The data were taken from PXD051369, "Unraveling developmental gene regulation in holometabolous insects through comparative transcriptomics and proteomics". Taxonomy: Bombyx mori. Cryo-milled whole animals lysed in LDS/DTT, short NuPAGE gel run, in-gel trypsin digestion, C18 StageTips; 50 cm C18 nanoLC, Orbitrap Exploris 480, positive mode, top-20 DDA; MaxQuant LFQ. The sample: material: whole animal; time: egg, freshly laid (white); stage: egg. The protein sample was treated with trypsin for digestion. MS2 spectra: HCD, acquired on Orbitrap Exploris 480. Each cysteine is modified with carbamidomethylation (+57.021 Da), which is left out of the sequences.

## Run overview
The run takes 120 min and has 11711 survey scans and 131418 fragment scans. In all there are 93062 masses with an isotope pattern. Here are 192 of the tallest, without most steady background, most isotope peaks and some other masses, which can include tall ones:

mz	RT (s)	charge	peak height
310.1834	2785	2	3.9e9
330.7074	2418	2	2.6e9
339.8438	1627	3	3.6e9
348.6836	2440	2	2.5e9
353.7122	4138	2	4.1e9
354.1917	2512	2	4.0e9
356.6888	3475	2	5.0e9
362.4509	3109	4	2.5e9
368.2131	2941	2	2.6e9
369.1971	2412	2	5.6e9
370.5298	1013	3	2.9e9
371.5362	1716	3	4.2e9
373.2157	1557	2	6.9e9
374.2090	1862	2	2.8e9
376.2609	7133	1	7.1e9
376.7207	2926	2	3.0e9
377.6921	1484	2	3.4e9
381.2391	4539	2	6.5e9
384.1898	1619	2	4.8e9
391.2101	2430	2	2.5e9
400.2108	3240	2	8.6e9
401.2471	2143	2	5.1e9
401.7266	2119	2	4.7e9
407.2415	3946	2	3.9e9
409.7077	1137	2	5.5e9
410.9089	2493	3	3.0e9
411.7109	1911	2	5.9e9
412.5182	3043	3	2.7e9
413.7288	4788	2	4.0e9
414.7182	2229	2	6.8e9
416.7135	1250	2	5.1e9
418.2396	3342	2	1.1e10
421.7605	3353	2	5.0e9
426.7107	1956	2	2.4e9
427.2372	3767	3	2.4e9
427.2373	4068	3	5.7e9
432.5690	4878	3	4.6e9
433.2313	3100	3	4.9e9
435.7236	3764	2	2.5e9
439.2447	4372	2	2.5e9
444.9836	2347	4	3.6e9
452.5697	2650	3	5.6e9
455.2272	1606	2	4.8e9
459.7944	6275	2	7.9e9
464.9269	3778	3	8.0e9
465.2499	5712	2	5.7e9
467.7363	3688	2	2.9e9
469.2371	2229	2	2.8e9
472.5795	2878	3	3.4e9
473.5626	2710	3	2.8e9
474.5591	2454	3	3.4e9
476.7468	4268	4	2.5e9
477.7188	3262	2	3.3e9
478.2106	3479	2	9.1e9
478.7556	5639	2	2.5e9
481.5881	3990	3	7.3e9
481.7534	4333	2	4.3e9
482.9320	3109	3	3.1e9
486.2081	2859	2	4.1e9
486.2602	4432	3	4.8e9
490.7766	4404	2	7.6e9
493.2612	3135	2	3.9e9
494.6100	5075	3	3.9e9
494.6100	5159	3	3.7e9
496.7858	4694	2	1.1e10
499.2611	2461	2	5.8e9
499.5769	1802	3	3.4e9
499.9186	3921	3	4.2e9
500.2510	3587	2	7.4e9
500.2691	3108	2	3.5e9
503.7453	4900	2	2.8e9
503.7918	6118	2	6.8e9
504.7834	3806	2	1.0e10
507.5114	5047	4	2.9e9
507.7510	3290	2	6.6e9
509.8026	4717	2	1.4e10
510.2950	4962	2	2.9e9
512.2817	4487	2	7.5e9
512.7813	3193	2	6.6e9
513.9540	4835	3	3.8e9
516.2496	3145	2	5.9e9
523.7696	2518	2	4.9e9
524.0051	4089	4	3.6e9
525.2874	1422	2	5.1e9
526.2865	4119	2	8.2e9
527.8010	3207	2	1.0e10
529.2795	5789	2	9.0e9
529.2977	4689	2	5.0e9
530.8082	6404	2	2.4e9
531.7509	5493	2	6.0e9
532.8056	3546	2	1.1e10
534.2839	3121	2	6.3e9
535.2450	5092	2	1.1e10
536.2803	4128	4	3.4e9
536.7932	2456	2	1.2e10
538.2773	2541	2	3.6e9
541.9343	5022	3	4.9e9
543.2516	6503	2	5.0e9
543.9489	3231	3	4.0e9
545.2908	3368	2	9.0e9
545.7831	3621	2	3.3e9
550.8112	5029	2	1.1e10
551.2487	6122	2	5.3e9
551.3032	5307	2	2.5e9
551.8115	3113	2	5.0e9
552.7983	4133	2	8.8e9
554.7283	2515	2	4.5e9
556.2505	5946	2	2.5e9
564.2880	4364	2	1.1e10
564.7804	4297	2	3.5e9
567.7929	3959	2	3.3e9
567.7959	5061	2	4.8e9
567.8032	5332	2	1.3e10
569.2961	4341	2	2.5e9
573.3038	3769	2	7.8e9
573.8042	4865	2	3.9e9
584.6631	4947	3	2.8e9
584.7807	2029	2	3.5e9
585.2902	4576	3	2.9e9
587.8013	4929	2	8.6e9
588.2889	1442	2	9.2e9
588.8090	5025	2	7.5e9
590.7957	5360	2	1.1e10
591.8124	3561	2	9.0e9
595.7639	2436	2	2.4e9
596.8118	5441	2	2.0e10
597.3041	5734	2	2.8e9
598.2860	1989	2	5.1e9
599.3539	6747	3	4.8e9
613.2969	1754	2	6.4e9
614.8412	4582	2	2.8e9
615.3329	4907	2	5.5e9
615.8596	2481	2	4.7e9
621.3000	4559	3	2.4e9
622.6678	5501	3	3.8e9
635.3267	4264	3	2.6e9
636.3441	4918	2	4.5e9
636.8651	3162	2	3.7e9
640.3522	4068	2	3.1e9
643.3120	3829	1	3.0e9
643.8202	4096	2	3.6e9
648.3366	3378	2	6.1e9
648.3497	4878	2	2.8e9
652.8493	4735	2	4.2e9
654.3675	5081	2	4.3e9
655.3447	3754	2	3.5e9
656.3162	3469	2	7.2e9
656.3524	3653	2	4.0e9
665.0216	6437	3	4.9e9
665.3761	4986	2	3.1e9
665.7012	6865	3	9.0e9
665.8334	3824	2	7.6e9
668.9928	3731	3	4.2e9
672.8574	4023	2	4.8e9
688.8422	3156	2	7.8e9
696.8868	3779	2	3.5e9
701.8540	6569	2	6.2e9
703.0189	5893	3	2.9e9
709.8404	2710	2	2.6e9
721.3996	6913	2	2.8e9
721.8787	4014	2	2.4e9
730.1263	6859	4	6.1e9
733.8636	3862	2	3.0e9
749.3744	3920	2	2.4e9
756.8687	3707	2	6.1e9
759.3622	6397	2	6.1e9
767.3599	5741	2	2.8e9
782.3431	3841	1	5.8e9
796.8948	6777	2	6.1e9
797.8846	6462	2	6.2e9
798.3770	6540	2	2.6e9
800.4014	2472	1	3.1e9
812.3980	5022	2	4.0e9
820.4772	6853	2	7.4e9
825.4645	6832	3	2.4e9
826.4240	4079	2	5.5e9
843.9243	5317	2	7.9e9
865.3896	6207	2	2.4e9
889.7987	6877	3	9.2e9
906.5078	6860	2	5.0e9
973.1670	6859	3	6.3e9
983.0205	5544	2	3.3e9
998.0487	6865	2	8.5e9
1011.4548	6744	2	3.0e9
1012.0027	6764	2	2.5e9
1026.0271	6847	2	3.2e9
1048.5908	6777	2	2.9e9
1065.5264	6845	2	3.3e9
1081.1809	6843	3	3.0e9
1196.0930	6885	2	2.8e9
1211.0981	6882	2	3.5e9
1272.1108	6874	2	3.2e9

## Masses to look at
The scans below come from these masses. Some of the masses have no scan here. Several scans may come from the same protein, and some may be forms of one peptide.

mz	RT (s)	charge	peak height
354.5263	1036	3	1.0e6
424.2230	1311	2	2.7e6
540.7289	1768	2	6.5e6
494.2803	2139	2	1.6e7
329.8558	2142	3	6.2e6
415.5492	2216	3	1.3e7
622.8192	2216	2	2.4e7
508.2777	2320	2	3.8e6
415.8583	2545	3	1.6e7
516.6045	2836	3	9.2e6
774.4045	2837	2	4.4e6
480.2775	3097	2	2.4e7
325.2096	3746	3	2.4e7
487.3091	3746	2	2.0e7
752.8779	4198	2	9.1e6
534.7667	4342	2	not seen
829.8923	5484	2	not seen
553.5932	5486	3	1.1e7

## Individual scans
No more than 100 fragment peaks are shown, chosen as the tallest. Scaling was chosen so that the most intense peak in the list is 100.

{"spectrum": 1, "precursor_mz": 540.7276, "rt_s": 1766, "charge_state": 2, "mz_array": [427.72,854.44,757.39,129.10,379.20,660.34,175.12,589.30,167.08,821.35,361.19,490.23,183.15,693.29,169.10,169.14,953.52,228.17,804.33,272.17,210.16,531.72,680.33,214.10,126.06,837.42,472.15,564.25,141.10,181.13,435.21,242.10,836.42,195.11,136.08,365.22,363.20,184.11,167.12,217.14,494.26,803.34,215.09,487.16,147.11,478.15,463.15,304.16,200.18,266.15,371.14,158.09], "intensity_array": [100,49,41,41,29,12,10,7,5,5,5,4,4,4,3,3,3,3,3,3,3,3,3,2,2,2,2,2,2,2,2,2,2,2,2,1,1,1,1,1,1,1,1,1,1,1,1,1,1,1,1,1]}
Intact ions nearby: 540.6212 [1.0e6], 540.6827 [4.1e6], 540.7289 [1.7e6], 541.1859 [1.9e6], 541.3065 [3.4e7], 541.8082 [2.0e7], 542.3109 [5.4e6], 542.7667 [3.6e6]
Ranked matches: {"QMQEEMER": "90%"}
From: Moesin/ezrin/radixin homolog 1 (A0A8R1WN82)
Marked peaks: 175.12 -> y1; 304.16 -> y2; 435.21 -> y3; 564.25 -> y4; 693.29 -> y5; 821.35 -> y6; 158.09 -> y1-17; 803.34 -> y6-18; 804.33 -> y6-17; 242.10 -> b2-18; 371.14 -> b3-17; 531.72 -> parent-18^2
Another precursor seems to contribute: KVPPAVEGER (2+, m/z 541.31): 228.17 -> b2; 361.19 -> y3; 490.23 -> y4; 589.30 -> y5; 660.34 -> y6; 757.39 -> y7; 854.44 -> y8

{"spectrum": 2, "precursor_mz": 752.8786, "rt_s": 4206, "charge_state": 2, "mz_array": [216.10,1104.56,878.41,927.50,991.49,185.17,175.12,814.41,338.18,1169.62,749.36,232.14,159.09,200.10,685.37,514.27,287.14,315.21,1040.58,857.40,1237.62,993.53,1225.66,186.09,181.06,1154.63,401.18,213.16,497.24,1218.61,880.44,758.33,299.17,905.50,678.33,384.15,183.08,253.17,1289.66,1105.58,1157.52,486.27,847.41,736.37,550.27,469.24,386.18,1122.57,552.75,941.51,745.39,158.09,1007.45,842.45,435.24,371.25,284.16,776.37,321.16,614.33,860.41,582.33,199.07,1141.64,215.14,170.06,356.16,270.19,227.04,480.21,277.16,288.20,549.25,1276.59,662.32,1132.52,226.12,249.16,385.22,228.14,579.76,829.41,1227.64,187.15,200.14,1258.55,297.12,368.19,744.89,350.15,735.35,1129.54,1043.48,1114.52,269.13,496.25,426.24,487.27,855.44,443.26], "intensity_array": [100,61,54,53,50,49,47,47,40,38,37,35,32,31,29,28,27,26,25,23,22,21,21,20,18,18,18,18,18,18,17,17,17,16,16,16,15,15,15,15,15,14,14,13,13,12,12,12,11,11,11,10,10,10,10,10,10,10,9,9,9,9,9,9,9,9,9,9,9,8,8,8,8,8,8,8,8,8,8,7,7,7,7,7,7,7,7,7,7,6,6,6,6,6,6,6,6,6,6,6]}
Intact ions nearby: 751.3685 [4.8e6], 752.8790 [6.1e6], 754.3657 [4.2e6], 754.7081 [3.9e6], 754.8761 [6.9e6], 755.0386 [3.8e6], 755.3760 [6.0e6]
Ranked matches: {"SQANLLEAQDM(ox)IR": "99%"}
From: Moesin/ezrin/radixin homolog 1 (A0A8R1WN82)
Marked peaks: 175.12 -> y1; 288.20 -> y2; 435.24 -> y3; 550.27 -> y4; 678.33 -> y5; 749.36 -> y6; 878.41 -> y7; 991.49 -> y8; 496.25 -> y8^2; 1289.66 -> y11; 216.10 -> b2; 287.14 -> b3; 401.18 -> b4; 514.27 -> b5; 158.09 -> y1-17; 371.25 -> y3-64; 614.33 -> y5-64; 685.37 -> y6-64; 814.41 -> y7-64; 927.50 -> y8-64; 1040.58 -> y9-64; 1154.63 -> y10-64; 1225.66 -> y11-64; 199.07 -> b2-17; 269.13 -> b3-18; 384.15 -> b4-17; 497.24 -> b5-17; 486.27 -> a5; 299.17 -> int. ANL

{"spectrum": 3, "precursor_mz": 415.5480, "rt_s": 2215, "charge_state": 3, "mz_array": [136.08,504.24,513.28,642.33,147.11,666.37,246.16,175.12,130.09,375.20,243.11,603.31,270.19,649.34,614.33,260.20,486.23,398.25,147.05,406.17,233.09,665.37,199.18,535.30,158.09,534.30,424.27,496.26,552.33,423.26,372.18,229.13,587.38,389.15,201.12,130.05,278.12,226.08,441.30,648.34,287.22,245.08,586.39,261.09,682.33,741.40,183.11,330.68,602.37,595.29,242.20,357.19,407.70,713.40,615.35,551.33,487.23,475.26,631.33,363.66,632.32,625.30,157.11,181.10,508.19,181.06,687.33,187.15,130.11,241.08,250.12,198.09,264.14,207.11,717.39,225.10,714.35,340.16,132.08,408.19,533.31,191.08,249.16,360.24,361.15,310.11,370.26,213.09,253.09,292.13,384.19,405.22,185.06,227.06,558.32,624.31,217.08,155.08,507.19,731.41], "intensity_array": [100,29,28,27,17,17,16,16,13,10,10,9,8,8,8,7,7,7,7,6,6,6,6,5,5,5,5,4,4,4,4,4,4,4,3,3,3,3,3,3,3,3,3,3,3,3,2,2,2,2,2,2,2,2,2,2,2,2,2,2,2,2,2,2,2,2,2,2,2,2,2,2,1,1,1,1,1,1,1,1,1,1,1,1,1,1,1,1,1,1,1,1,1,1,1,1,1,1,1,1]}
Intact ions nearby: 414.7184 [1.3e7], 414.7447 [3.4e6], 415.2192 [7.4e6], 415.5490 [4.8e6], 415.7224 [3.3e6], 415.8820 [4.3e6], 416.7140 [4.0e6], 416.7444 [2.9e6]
Ranked matches: {"RLQDEVEEAR": "99%"}
From: Moesin/ezrin/radixin homolog 1 (A0A8R1WN82)
Marked peaks: 175.12 -> y1; 246.16 -> y2; 375.20 -> y3; 504.24 -> y4; 603.31 -> y5; 270.19 -> b2; 398.25 -> b3; 513.28 -> b4; 642.33 -> b5; 741.40 -> b6; 157.11 -> y1-18; 158.09 -> y1-17; 229.13 -> y2-17; 357.19 -> y3-18; 486.23 -> y4-18; 714.35 -> y6-18; 496.26 -> b4-17; 624.31 -> b5-18; 625.30 -> b5-17; 242.20 -> a2; 370.26 -> a3; 614.33 -> a5; 713.40 -> a6

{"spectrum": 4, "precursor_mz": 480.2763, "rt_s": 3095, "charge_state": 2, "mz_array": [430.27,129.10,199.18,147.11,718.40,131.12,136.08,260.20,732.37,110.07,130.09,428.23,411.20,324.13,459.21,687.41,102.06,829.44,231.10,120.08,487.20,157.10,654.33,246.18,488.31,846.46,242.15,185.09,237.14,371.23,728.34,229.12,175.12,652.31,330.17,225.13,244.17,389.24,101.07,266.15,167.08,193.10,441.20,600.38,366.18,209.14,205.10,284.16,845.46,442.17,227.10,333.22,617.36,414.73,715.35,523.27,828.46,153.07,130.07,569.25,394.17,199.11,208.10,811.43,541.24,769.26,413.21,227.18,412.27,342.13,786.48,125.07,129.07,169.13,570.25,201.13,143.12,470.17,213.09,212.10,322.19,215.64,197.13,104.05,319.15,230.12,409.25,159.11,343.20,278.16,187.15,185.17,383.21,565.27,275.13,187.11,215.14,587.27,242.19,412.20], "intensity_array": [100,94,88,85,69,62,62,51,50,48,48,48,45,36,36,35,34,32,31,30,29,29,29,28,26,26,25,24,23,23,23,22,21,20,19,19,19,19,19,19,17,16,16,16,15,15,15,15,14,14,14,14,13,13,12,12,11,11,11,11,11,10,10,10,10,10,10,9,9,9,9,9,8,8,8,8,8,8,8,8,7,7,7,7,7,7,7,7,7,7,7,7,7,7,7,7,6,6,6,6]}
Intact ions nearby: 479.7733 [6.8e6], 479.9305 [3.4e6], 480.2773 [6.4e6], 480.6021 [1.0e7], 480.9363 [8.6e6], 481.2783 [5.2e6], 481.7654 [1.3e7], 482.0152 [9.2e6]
Ranked matches: {"IQTEVELK": "99%"}
From: Moesin/ezrin/radixin homolog 1 (A0A8R1WN82)
Marked peaks: 147.11 -> y1; 260.20 -> y2; 389.24 -> y3; 488.31 -> y4; 617.36 -> y5; 718.40 -> y6; 846.46 -> y7; 242.15 -> b2; 343.20 -> b3; 129.10 -> y1-18; 130.09 -> y1-17; 242.19 -> y2-18; 371.23 -> y3-18; 828.46 -> y7-18; 829.44 -> y7-17; 414.73 -> y7-18^2; 225.13 -> b2-17; 330.17 -> int. TEV; 459.21 -> int. TEVE; 101.07 -> immonium Q; 102.06 -> immonium E
Another precursor seems to contribute: KGQNPEVSGIPSVK (3+, m/z 480.60): 246.18 -> y2; 333.22 -> y3; 428.23 -> b4; 430.27 -> y4; 600.38 -> y6; 654.33 -> b6; 687.41 -> y7; 786.48 -> y8

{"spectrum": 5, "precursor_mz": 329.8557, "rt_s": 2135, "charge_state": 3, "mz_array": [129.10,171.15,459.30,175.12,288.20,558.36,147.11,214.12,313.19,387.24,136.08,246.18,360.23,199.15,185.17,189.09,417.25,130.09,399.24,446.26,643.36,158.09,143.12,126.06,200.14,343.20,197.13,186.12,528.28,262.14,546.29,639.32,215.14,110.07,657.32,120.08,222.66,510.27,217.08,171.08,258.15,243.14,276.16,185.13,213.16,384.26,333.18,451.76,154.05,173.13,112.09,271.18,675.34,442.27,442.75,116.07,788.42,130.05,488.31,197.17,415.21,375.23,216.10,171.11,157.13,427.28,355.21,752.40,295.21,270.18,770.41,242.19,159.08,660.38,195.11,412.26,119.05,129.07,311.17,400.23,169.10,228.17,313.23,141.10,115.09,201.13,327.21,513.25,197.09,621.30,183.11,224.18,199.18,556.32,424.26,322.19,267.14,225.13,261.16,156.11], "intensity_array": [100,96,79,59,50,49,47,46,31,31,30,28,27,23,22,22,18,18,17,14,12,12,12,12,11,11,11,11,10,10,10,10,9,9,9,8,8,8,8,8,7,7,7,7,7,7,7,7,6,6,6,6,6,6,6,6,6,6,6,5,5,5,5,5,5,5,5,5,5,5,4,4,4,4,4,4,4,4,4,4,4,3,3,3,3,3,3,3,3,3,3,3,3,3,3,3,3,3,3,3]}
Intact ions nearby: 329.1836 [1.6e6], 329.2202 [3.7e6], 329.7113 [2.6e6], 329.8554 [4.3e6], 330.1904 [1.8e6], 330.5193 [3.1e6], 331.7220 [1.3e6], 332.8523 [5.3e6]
Ranked matches: {"AKLEEEIR": "99%"}
From: Moesin/ezrin/radixin homolog 1 (A0A8R1WN82)
Marked peaks: 175.12 -> y1; 288.20 -> y2; 417.25 -> y3; 546.29 -> y4; 675.34 -> y5; 788.42 -> y6; 200.14 -> b2; 313.23 -> b3; 442.27 -> b4; 158.09 -> y1-17; 271.18 -> y2-17; 399.24 -> y3-18; 528.28 -> y4-18; 657.32 -> y5-18; 770.41 -> y6-18; 183.11 -> b2-17; 295.21 -> b3-18; 424.26 -> b4-18; 112.09 -> immonium R-17

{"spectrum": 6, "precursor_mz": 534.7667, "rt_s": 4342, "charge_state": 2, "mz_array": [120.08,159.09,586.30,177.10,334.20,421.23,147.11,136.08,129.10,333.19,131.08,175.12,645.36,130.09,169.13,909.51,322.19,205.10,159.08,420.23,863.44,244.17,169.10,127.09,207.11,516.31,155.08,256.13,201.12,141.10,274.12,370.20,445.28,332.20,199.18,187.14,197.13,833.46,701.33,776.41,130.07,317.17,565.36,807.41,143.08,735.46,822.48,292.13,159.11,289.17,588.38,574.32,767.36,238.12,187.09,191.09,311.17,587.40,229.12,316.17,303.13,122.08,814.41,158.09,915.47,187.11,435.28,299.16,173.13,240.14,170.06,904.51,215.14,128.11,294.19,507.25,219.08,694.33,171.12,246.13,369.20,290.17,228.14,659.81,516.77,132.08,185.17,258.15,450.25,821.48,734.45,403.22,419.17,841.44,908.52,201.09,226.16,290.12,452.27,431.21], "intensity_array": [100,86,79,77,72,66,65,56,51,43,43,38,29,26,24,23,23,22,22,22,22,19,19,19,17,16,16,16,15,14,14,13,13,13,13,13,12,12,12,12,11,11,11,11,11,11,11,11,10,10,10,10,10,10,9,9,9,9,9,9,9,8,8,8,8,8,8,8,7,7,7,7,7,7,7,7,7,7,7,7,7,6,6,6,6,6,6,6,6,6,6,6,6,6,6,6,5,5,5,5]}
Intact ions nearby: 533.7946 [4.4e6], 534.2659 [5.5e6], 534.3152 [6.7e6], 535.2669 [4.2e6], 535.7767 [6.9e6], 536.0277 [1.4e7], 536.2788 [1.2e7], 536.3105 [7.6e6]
Ranked matches: {"GFSMAELGQK at M+1": "99%"}
From: BTB domain-containing protein (A0A8R1WIH5)
Marked peaks: 147.11 -> y1; 332.20 -> y3; 445.28 -> y4; 574.32 -> y5; 645.36 -> y6; 776.41 -> y7; 863.44 -> y8; 205.10 -> b2; 292.13 -> b3; 129.10 -> y1-18; 130.09 -> y1-17; 258.15 -> y2-17; 187.09 -> b2-18; 274.12 -> b3-18; 177.10 -> a2; 290.12 -> int. SMA; 120.08 -> immonium F

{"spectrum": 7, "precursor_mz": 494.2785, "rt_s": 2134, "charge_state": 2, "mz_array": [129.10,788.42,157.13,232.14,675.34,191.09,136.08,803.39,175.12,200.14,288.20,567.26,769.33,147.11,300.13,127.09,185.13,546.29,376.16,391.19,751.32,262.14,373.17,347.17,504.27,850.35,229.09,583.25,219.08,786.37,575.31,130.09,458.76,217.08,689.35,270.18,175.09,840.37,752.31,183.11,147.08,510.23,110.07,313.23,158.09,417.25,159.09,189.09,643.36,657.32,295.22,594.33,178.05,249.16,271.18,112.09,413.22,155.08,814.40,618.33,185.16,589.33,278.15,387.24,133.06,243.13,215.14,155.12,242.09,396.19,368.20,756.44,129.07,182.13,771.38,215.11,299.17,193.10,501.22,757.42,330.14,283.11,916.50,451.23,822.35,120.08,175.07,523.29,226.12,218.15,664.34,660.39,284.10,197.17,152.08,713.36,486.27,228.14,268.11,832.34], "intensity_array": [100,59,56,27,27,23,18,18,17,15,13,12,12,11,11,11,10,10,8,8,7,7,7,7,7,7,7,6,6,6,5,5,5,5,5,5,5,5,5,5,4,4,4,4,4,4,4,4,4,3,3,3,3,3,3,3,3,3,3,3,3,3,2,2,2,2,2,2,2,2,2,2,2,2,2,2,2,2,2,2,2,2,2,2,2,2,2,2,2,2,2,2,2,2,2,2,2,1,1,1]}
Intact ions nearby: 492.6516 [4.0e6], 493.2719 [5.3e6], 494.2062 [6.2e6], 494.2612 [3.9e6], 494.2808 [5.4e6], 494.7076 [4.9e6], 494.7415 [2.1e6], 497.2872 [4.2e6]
The same neutral mass as scan 5, in a different charge state and at about the same time. The peaks in common include that scan's b2, b3, y1, y2, y3, y4, y5 and y6.
Ranked matches: {"AKLEEEIR": "99%"}
From: Moesin/ezrin/radixin homolog 1 (A0A8R1WN82)
Marked peaks: 175.12 -> y1; 288.20 -> y2; 417.25 -> y3; 546.29 -> y4; 675.34 -> y5; 788.42 -> y6; 458.76 -> y7^2; 200.14 -> b2; 313.23 -> b3; 158.09 -> y1-17; 271.18 -> y2-17; 657.32 -> y5-18; 182.13 -> b2-18; 183.11 -> b2-17; 295.22 -> b3-18; 501.22 -> int. LEEE; 112.09 -> immonium R-17
Another precursor seems to contribute: AINNAIEDK (2+, m/z 494.26): 147.11 -> y1; 185.13 -> b2; 262.14 -> y2; 299.17 -> b3; 391.19 -> y3; 413.22 -> b4; 504.27 -> y4; 575.31 -> y5; 689.35 -> y6; 803.39 -> y7

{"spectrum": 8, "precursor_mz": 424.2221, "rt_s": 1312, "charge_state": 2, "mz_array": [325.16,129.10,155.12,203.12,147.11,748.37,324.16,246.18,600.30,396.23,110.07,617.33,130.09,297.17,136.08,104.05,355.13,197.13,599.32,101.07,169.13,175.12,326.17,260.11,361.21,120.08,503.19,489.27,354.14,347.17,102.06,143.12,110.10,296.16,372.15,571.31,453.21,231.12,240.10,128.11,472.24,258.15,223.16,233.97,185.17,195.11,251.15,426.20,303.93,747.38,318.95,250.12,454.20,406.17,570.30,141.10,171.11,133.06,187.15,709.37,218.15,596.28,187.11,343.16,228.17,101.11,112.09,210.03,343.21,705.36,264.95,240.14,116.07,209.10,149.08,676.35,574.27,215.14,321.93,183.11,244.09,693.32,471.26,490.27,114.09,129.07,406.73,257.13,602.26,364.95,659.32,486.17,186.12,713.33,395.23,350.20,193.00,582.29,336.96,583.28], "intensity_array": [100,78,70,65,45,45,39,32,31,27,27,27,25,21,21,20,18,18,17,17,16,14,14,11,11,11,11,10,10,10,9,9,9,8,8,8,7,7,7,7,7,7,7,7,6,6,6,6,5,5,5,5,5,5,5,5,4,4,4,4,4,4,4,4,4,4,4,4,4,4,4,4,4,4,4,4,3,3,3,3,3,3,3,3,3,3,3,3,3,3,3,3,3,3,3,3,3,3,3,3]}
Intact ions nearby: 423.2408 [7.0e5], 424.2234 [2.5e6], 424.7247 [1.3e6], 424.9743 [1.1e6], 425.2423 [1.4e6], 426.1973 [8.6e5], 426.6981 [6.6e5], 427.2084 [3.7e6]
Ranked matches: {"VMQQDVK": "99%"}
From: Moesin/ezrin/radixin homolog 1 (A0A8R1WN82)
Marked peaks: 147.11 -> y1; 246.18 -> y2; 361.21 -> y3; 489.27 -> y4; 617.33 -> y5; 748.37 -> y6; 231.12 -> b2; 602.26 -> b5; 129.10 -> y1-18; 130.09 -> y1-17; 228.17 -> y2-18; 471.26 -> y4-18; 472.24 -> y4-17; 599.32 -> y5-18; 600.30 -> y5-17; 203.12 -> a2; 574.27 -> a5; 343.16 -> int. QDV; 372.15 -> int. QQD; 503.19 -> int. MQQD; 101.07 -> immonium Q; 101.11 -> immonium K; 104.05 -> immonium M

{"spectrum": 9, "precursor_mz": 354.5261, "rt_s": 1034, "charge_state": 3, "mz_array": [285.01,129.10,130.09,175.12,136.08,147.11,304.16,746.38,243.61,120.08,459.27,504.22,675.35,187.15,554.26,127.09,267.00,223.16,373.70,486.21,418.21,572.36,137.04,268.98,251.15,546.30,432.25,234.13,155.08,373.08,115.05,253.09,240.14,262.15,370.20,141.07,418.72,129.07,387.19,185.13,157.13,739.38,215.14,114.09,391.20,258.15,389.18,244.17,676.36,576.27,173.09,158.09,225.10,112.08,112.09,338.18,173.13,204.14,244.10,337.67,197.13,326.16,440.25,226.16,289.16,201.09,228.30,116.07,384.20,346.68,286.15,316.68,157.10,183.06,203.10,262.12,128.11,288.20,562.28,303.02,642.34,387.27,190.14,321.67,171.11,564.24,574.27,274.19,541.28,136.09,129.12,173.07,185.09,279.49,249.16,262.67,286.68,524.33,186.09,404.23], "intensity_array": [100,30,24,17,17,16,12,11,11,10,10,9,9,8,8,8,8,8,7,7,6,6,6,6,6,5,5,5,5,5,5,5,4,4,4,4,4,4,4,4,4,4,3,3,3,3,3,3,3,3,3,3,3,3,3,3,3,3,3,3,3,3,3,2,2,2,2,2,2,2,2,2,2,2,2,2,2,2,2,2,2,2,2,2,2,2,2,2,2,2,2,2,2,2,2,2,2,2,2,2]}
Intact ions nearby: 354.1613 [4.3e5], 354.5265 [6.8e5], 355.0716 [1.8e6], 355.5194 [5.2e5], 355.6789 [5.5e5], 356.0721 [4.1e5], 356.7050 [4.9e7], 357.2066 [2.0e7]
Ranked matches: {"TTLAEKNER": "90%"}
From: Moesin/ezrin/radixin homolog 1 (A0A8R1WN82)
Marked peaks: 175.12 -> y1; 304.16 -> y2; 418.21 -> y3; 546.30 -> y4; 675.35 -> y5; 338.18 -> y5^2; 746.38 -> y6; 373.70 -> y6^2; 203.10 -> b2; 158.09 -> y1-17; 286.15 -> y2-18; 185.09 -> b2-18; 112.09 -> immonium R-17; 129.12 -> immonium R

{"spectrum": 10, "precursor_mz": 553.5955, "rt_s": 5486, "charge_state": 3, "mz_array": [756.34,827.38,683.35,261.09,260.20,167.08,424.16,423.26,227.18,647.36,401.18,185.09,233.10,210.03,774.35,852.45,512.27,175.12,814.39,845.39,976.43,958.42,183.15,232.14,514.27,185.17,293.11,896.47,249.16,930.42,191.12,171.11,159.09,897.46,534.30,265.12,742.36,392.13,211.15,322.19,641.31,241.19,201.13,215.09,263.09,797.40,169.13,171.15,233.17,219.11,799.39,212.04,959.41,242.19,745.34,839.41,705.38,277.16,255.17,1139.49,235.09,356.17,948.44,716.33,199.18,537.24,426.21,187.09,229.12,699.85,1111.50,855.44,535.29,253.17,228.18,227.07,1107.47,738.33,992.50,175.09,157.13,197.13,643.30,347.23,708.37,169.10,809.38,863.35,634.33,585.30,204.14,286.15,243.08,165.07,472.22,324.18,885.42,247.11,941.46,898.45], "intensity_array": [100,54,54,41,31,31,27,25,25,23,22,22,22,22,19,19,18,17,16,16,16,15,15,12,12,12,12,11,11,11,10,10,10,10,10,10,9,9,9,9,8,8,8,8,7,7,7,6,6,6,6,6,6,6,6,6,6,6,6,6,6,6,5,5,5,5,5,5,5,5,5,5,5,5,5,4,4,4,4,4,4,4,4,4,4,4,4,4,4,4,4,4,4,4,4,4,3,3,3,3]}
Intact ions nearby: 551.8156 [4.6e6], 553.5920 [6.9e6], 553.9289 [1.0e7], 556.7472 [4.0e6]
Ranked matches: {"EMLREDAMMEYLK": "99%"}
From: Moesin/ezrin/radixin homolog 1 (A0A8R1WN82)
Marked peaks: 260.20 -> y2; 423.26 -> y3; 683.35 -> y5; 814.39 -> y6; 885.42 -> y7; 643.30 -> y10^2; 699.85 -> y11^2; 261.09 -> b2; 774.35 -> b6; 845.39 -> b7; 976.43 -> b8; 1107.47 -> b9; 242.19 -> y2-18; 534.30 -> y4-18; 243.08 -> b2-18; 356.17 -> b3-18; 512.27 -> b4-18; 641.31 -> b5-18; 756.34 -> b6-18; 827.38 -> b7-18; 958.42 -> b8-18; 959.41 -> b8-17; 233.10 -> a2; 948.44 -> a8; 235.09 -> int. MM-28; 249.16 -> int. YL-28; 263.09 -> int. MM; 265.12 -> int. EY-28; 277.16 -> int. YL; 286.15 -> int. RE; 293.11 -> int. EY; 392.13 -> int. MME; 401.18 -> int. RED; 424.16 -> int. MEY; 472.22 -> int. REDA; 514.27 -> int. LRED; 537.24 -> int. MEYL

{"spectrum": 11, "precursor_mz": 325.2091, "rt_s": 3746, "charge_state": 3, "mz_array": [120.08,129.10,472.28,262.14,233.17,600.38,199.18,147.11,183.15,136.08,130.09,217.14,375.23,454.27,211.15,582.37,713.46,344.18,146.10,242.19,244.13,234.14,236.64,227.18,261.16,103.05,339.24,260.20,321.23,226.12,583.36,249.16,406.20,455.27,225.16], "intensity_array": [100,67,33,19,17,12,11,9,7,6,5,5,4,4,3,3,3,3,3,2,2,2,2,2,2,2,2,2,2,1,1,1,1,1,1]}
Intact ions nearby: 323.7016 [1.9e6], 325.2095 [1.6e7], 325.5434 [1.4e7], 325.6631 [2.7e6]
Ranked matches: {"FIIKPIDK": "99%"}
From: Moesin/ezrin/radixin homolog 1 (A0A8R1WN82)
Marked peaks: 147.11 -> y1; 262.14 -> y2; 375.23 -> y3; 472.28 -> y4; 236.64 -> y4^2; 600.38 -> y5; 713.46 -> y6; 261.16 -> b2; 129.10 -> y1-18; 130.09 -> y1-17; 244.13 -> y2-18; 454.27 -> y4-18; 582.37 -> b5-17; 233.17 -> a2; 183.15 -> int. PI-28; 199.18 -> int. II-28; 211.15 -> int. PI; 227.18 -> int. II; 242.19 -> int. IK; 339.24 -> int. IKP; 120.08 -> immonium F

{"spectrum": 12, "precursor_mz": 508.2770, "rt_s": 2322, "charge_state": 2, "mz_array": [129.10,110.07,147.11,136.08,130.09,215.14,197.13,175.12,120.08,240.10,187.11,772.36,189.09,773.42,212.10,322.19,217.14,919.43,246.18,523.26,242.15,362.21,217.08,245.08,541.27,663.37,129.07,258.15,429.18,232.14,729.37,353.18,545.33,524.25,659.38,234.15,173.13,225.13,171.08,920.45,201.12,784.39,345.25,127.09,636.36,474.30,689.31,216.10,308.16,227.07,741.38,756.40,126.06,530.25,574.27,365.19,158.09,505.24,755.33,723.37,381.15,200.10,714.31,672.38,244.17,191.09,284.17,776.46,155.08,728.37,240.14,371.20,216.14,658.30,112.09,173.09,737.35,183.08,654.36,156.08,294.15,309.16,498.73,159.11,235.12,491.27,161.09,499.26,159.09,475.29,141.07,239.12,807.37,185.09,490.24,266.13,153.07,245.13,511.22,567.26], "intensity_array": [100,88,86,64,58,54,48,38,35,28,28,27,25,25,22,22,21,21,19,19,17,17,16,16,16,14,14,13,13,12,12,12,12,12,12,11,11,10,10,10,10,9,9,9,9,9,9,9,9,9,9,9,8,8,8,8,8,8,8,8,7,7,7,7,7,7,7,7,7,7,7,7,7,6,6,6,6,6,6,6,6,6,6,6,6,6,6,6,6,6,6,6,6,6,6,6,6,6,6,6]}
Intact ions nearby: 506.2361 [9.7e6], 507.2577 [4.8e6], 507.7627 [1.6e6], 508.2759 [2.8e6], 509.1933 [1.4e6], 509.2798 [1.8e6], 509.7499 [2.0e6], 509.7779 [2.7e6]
Ranked matches: {"ELNNAEVVK": "99%"}
From: BTB domain-containing protein (A0A8R1WIH5)
Marked peaks: 147.11 -> y1; 246.18 -> y2; 345.25 -> y3; 474.30 -> y4; 545.33 -> y5; 659.38 -> y6; 773.42 -> y7; 129.10 -> y1-18; 130.09 -> y1-17; 756.40 -> y7-17; 225.13 -> b2-18; 524.25 -> b5-18; 215.14 -> a2; 429.18 -> int. NNAE

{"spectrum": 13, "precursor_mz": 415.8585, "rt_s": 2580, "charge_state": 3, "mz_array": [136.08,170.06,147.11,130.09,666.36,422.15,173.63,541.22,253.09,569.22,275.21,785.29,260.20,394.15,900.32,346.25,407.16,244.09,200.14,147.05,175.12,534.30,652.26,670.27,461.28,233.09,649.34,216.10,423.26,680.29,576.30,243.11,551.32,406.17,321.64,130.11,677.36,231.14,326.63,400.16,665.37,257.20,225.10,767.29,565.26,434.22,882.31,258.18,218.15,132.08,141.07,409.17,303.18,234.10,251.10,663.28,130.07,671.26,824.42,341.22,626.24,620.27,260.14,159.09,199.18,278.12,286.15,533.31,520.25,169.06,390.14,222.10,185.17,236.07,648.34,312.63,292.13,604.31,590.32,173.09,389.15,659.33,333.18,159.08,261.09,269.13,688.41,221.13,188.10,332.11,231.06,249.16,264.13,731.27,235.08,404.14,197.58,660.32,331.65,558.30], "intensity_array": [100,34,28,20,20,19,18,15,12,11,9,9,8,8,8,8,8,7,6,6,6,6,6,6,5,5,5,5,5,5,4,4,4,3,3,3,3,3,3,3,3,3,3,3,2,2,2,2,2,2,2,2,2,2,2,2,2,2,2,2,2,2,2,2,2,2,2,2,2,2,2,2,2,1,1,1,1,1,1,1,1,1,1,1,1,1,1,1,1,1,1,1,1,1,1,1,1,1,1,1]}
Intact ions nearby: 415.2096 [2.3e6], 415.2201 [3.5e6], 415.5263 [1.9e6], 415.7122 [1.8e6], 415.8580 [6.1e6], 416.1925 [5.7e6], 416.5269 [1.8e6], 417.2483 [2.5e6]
Ranked matches: {"QGELHDMMQR at M+1": "55%", "none of these": "45%"}
From: Moesin/ezrin/radixin homolog 1 (A0A8R1WN82), if the peptide is right
Marked peaks: 175.12 -> y1; 303.18 -> y2; 434.22 -> y3; 409.17 -> y6^2; 565.26 -> b5; 680.29 -> b6; 406.17 -> b7^2; 286.15 -> y2-17; 400.16 -> y6-18^2; 169.06 -> b2-17; 663.28 -> b6-17; 331.65 -> b6-18^2

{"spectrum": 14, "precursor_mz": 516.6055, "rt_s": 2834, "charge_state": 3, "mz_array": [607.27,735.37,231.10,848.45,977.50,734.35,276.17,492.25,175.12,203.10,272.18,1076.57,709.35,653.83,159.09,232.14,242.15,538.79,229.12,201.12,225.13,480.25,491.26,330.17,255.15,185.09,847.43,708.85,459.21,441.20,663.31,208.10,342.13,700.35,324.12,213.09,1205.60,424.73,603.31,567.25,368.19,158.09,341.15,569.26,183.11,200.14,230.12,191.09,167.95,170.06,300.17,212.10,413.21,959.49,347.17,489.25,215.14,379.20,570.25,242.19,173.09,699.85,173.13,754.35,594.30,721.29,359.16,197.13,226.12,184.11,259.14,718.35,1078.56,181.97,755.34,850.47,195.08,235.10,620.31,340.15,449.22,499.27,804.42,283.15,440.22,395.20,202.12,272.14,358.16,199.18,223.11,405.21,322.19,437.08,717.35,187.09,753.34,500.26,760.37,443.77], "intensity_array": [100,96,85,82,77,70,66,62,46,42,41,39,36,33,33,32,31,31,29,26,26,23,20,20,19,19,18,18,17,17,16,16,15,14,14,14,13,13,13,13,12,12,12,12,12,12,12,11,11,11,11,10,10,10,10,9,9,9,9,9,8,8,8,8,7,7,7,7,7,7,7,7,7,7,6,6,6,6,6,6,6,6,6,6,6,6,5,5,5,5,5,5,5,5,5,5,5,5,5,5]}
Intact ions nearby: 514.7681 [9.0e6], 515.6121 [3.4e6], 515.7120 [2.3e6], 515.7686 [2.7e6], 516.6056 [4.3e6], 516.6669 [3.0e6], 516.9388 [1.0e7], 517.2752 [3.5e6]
Against scan 4, the neutral mass is about 588.26 Da heavier. The peaks in common include that scan's b2. Moved by the same mass: that scan's y1 to 735.37 (y6 here), y2 to 848.45 (y7 here), y3 to 977.50 (y8 here), y4 to 1076.57 (y9 here), y5 to 1205.60 (y10 here).
Ranked matches: {"IQTEVELKDSETR": "99%"}
From: Moesin/ezrin/radixin homolog 1 (A0A8R1WN82)
Marked peaks: 175.12 -> y1; 276.17 -> y2; 405.21 -> y3; 492.25 -> y4; 607.27 -> y5; 735.37 -> y6; 368.19 -> y6^2; 848.45 -> y7; 424.73 -> y7^2; 977.50 -> y8; 489.25 -> y8^2; 1076.57 -> y9; 538.79 -> y9^2; 1205.60 -> y10; 603.31 -> y10^2; 653.83 -> y11^2; 242.15 -> b2; 158.09 -> y1-17; 259.14 -> y2-17; 717.35 -> y6-18; 718.35 -> y6-17; 959.49 -> y8-18; 480.25 -> y8-18^2; 594.30 -> y10-18^2; 708.85 -> y12-18^2; 709.35 -> y12-17^2; 225.13 -> b2-17; 201.12 -> int. EV-28; 203.10 -> int. TE-28; 212.10 -> int. QT-18; 213.09 -> int. TE-18; 229.12 -> int. EV; 230.12 -> int. QT; 231.10 -> int. TE; 242.19 -> int. LK; 330.17 -> int. TEV; 340.15 -> int. EVE-18; 341.15 -> int. QTE-18; 358.16 -> int. EVE; 359.16 -> int. QTE; 459.21 -> int. TEVE
Another precursor seems to contribute: WLAGDAASSR (2+, m/z 517.26): 300.17 -> b2; 491.26 -> y5; 663.31 -> y7; 734.35 -> y8; 847.43 -> y9

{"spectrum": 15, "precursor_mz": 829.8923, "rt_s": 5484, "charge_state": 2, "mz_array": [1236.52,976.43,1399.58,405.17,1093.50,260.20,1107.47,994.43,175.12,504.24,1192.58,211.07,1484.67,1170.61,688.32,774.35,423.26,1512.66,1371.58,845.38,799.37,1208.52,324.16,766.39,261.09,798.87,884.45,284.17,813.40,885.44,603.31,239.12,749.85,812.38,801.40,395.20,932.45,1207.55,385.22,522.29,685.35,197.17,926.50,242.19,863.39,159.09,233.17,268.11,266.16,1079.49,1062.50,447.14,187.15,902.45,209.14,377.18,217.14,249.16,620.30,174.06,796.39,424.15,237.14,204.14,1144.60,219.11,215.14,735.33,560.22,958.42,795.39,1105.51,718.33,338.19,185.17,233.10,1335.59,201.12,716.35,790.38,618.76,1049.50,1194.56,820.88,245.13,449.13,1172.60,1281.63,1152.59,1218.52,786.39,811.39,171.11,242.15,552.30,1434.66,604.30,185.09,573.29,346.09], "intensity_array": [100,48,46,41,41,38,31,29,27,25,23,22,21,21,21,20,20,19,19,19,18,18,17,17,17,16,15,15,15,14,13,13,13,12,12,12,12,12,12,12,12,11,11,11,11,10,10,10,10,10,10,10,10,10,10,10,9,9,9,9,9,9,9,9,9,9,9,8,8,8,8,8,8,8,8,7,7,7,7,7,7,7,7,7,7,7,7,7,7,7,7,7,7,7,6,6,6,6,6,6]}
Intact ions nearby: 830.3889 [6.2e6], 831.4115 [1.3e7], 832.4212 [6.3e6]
The same neutral mass as scan 10, in a different charge state and at about the same time. The peaks in common include that scan's b2, b6, b7, b8, b9, y2, y3 and y7.
Ranked matches: {"EMLREDAMMEYLK": "90%"}
From: Moesin/ezrin/radixin homolog 1 (A0A8R1WN82)
Marked peaks: 260.20 -> y2; 423.26 -> y3; 552.30 -> y4; 885.44 -> y7; 261.09 -> b2; 774.35 -> b6; 845.38 -> b7; 976.43 -> b8; 1107.47 -> b9; 1236.52 -> b10; 618.76 -> b10^2; 1399.58 -> b11; 1512.66 -> b12; 242.19 -> y2-18; 958.42 -> b8-18; 1218.52 -> b10-18; 233.10 -> a2; 1208.52 -> a10; 1371.58 -> a11; 1484.67 -> a12; 820.88 -> parent-18^2

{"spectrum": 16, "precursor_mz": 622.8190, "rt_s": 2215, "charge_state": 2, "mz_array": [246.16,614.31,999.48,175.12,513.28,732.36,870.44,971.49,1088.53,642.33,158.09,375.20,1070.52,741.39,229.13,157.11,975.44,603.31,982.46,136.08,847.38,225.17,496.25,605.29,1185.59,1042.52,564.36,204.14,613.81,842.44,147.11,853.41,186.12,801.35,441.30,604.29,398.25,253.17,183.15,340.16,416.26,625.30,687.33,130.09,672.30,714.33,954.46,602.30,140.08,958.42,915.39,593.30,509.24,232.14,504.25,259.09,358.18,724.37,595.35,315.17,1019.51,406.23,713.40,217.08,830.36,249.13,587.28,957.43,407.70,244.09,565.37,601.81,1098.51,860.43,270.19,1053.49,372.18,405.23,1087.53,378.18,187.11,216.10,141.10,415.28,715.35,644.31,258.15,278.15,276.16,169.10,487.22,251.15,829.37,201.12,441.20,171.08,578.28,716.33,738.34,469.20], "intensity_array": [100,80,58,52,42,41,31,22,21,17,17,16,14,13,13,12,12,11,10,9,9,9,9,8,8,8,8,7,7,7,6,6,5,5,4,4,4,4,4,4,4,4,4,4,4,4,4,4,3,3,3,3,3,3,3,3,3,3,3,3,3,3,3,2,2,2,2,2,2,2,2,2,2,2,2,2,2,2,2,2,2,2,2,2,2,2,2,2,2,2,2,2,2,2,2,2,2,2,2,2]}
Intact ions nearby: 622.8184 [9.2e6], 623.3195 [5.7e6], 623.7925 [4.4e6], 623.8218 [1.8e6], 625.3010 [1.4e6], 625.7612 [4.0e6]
The same neutral mass as scan 3, in a different charge state and at about the same time. Recurring here: that scan's b4, b5, b6, y1, y2, y3, y4 and y5.
Ranked matches: {"RLQDEVEEAR": "99%"}
From: Moesin/ezrin/radixin homolog 1 (A0A8R1WN82)
Marked peaks: 175.12 -> y1; 246.16 -> y2; 375.20 -> y3; 504.25 -> y4; 603.31 -> y5; 732.36 -> y6; 847.38 -> y7; 975.44 -> y8; 1088.53 -> y9; 270.19 -> b2; 398.25 -> b3; 513.28 -> b4; 642.33 -> b5; 741.39 -> b6; 870.44 -> b7; 999.48 -> b8; 1070.52 -> b9; 157.11 -> y1-18; 158.09 -> y1-17; 229.13 -> y2-17; 358.18 -> y3-17; 487.22 -> y4-17; 829.37 -> y7-18; 830.36 -> y7-17; 957.43 -> y8-18; 958.42 -> y8-17; 253.17 -> b2-17; 496.25 -> b4-17; 625.30 -> b5-17; 724.37 -> b6-17; 853.41 -> b7-17; 982.46 -> b8-17; 1053.49 -> b9-17; 713.40 -> a6; 842.44 -> a7; 971.49 -> a8; 1042.52 -> a9; 613.81 -> parent-18^2; 614.31 -> parent-17^2; 216.10 -> int. QD-28; 244.09 -> int. QD; 259.09 -> int. EE

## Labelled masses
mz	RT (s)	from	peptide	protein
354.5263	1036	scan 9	TTLAEKNER	Moesin/ezrin/radixin homolog 1 (A0A8R1WN82)
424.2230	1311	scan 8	VMQQDVK	Moesin/ezrin/radixin homolog 1 (A0A8R1WN82)
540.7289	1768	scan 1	QMQEEMER	Moesin/ezrin/radixin homolog 1 (A0A8R1WN82)
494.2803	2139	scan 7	AKLEEEIR	Moesin/ezrin/radixin homolog 1 (A0A8R1WN82)
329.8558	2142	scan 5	AKLEEEIR	Moesin/ezrin/radixin homolog 1 (A0A8R1WN82)
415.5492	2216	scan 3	RLQDEVEEAR	Moesin/ezrin/radixin homolog 1 (A0A8R1WN82)
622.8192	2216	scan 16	RLQDEVEEAR	Moesin/ezrin/radixin homolog 1 (A0A8R1WN82)
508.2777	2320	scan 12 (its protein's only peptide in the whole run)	ELNNAEVVK	BTB domain-containing protein (A0A8R1WIH5) (rests on one peptide)
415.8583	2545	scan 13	QGELHDMMQR at M+1 (uncertain)	Moesin/ezrin/radixin homolog 1 (A0A8R1WN82), if the peptide is right
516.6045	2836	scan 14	IQTEVELKDSETR	Moesin/ezrin/radixin homolog 1 (A0A8R1WN82)
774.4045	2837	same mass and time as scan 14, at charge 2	IQTEVELKDSETR	Moesin/ezrin/radixin homolog 1 (A0A8R1WN82)
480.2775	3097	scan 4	IQTEVELK	Moesin/ezrin/radixin homolog 1 (A0A8R1WN82)
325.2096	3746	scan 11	FIIKPIDK	Moesin/ezrin/radixin homolog 1 (A0A8R1WN82)
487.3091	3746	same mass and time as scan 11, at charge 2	FIIKPIDK	Moesin/ezrin/radixin homolog 1 (A0A8R1WN82)
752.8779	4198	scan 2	SQANLLEAQDM(ox)IR	Moesin/ezrin/radixin homolog 1 (A0A8R1WN82)
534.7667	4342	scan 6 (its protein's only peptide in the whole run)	GFSMAELGQK at M+1	BTB domain-containing protein (A0A8R1WIH5) (rests on one peptide)
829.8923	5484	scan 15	EMLREDAMMEYLK	Moesin/ezrin/radixin homolog 1 (A0A8R1WN82)
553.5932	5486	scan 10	EMLREDAMMEYLK	Moesin/ezrin/radixin homolog 1 (A0A8R1WN82)

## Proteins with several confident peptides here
- Scans 1, 2, 3, 4, 5, 7, 8, 9, 10, 11, 14, 15 and 16: 10 peptides of Moesin/ezrin/radixin homolog 1 (A0A8R1WN82). These scans cover residues 68-74, 184-196, 258-265, 349-369, 411-418, 427-449 and 506-514 of its 574 residues. Scan 13 may belong here too.
- Scans 6 and 12: 2 peptides of BTB domain-containing protein (A0A8R1WIH5). These scans cover residues 269-278 and 345-353 of its 361 residues.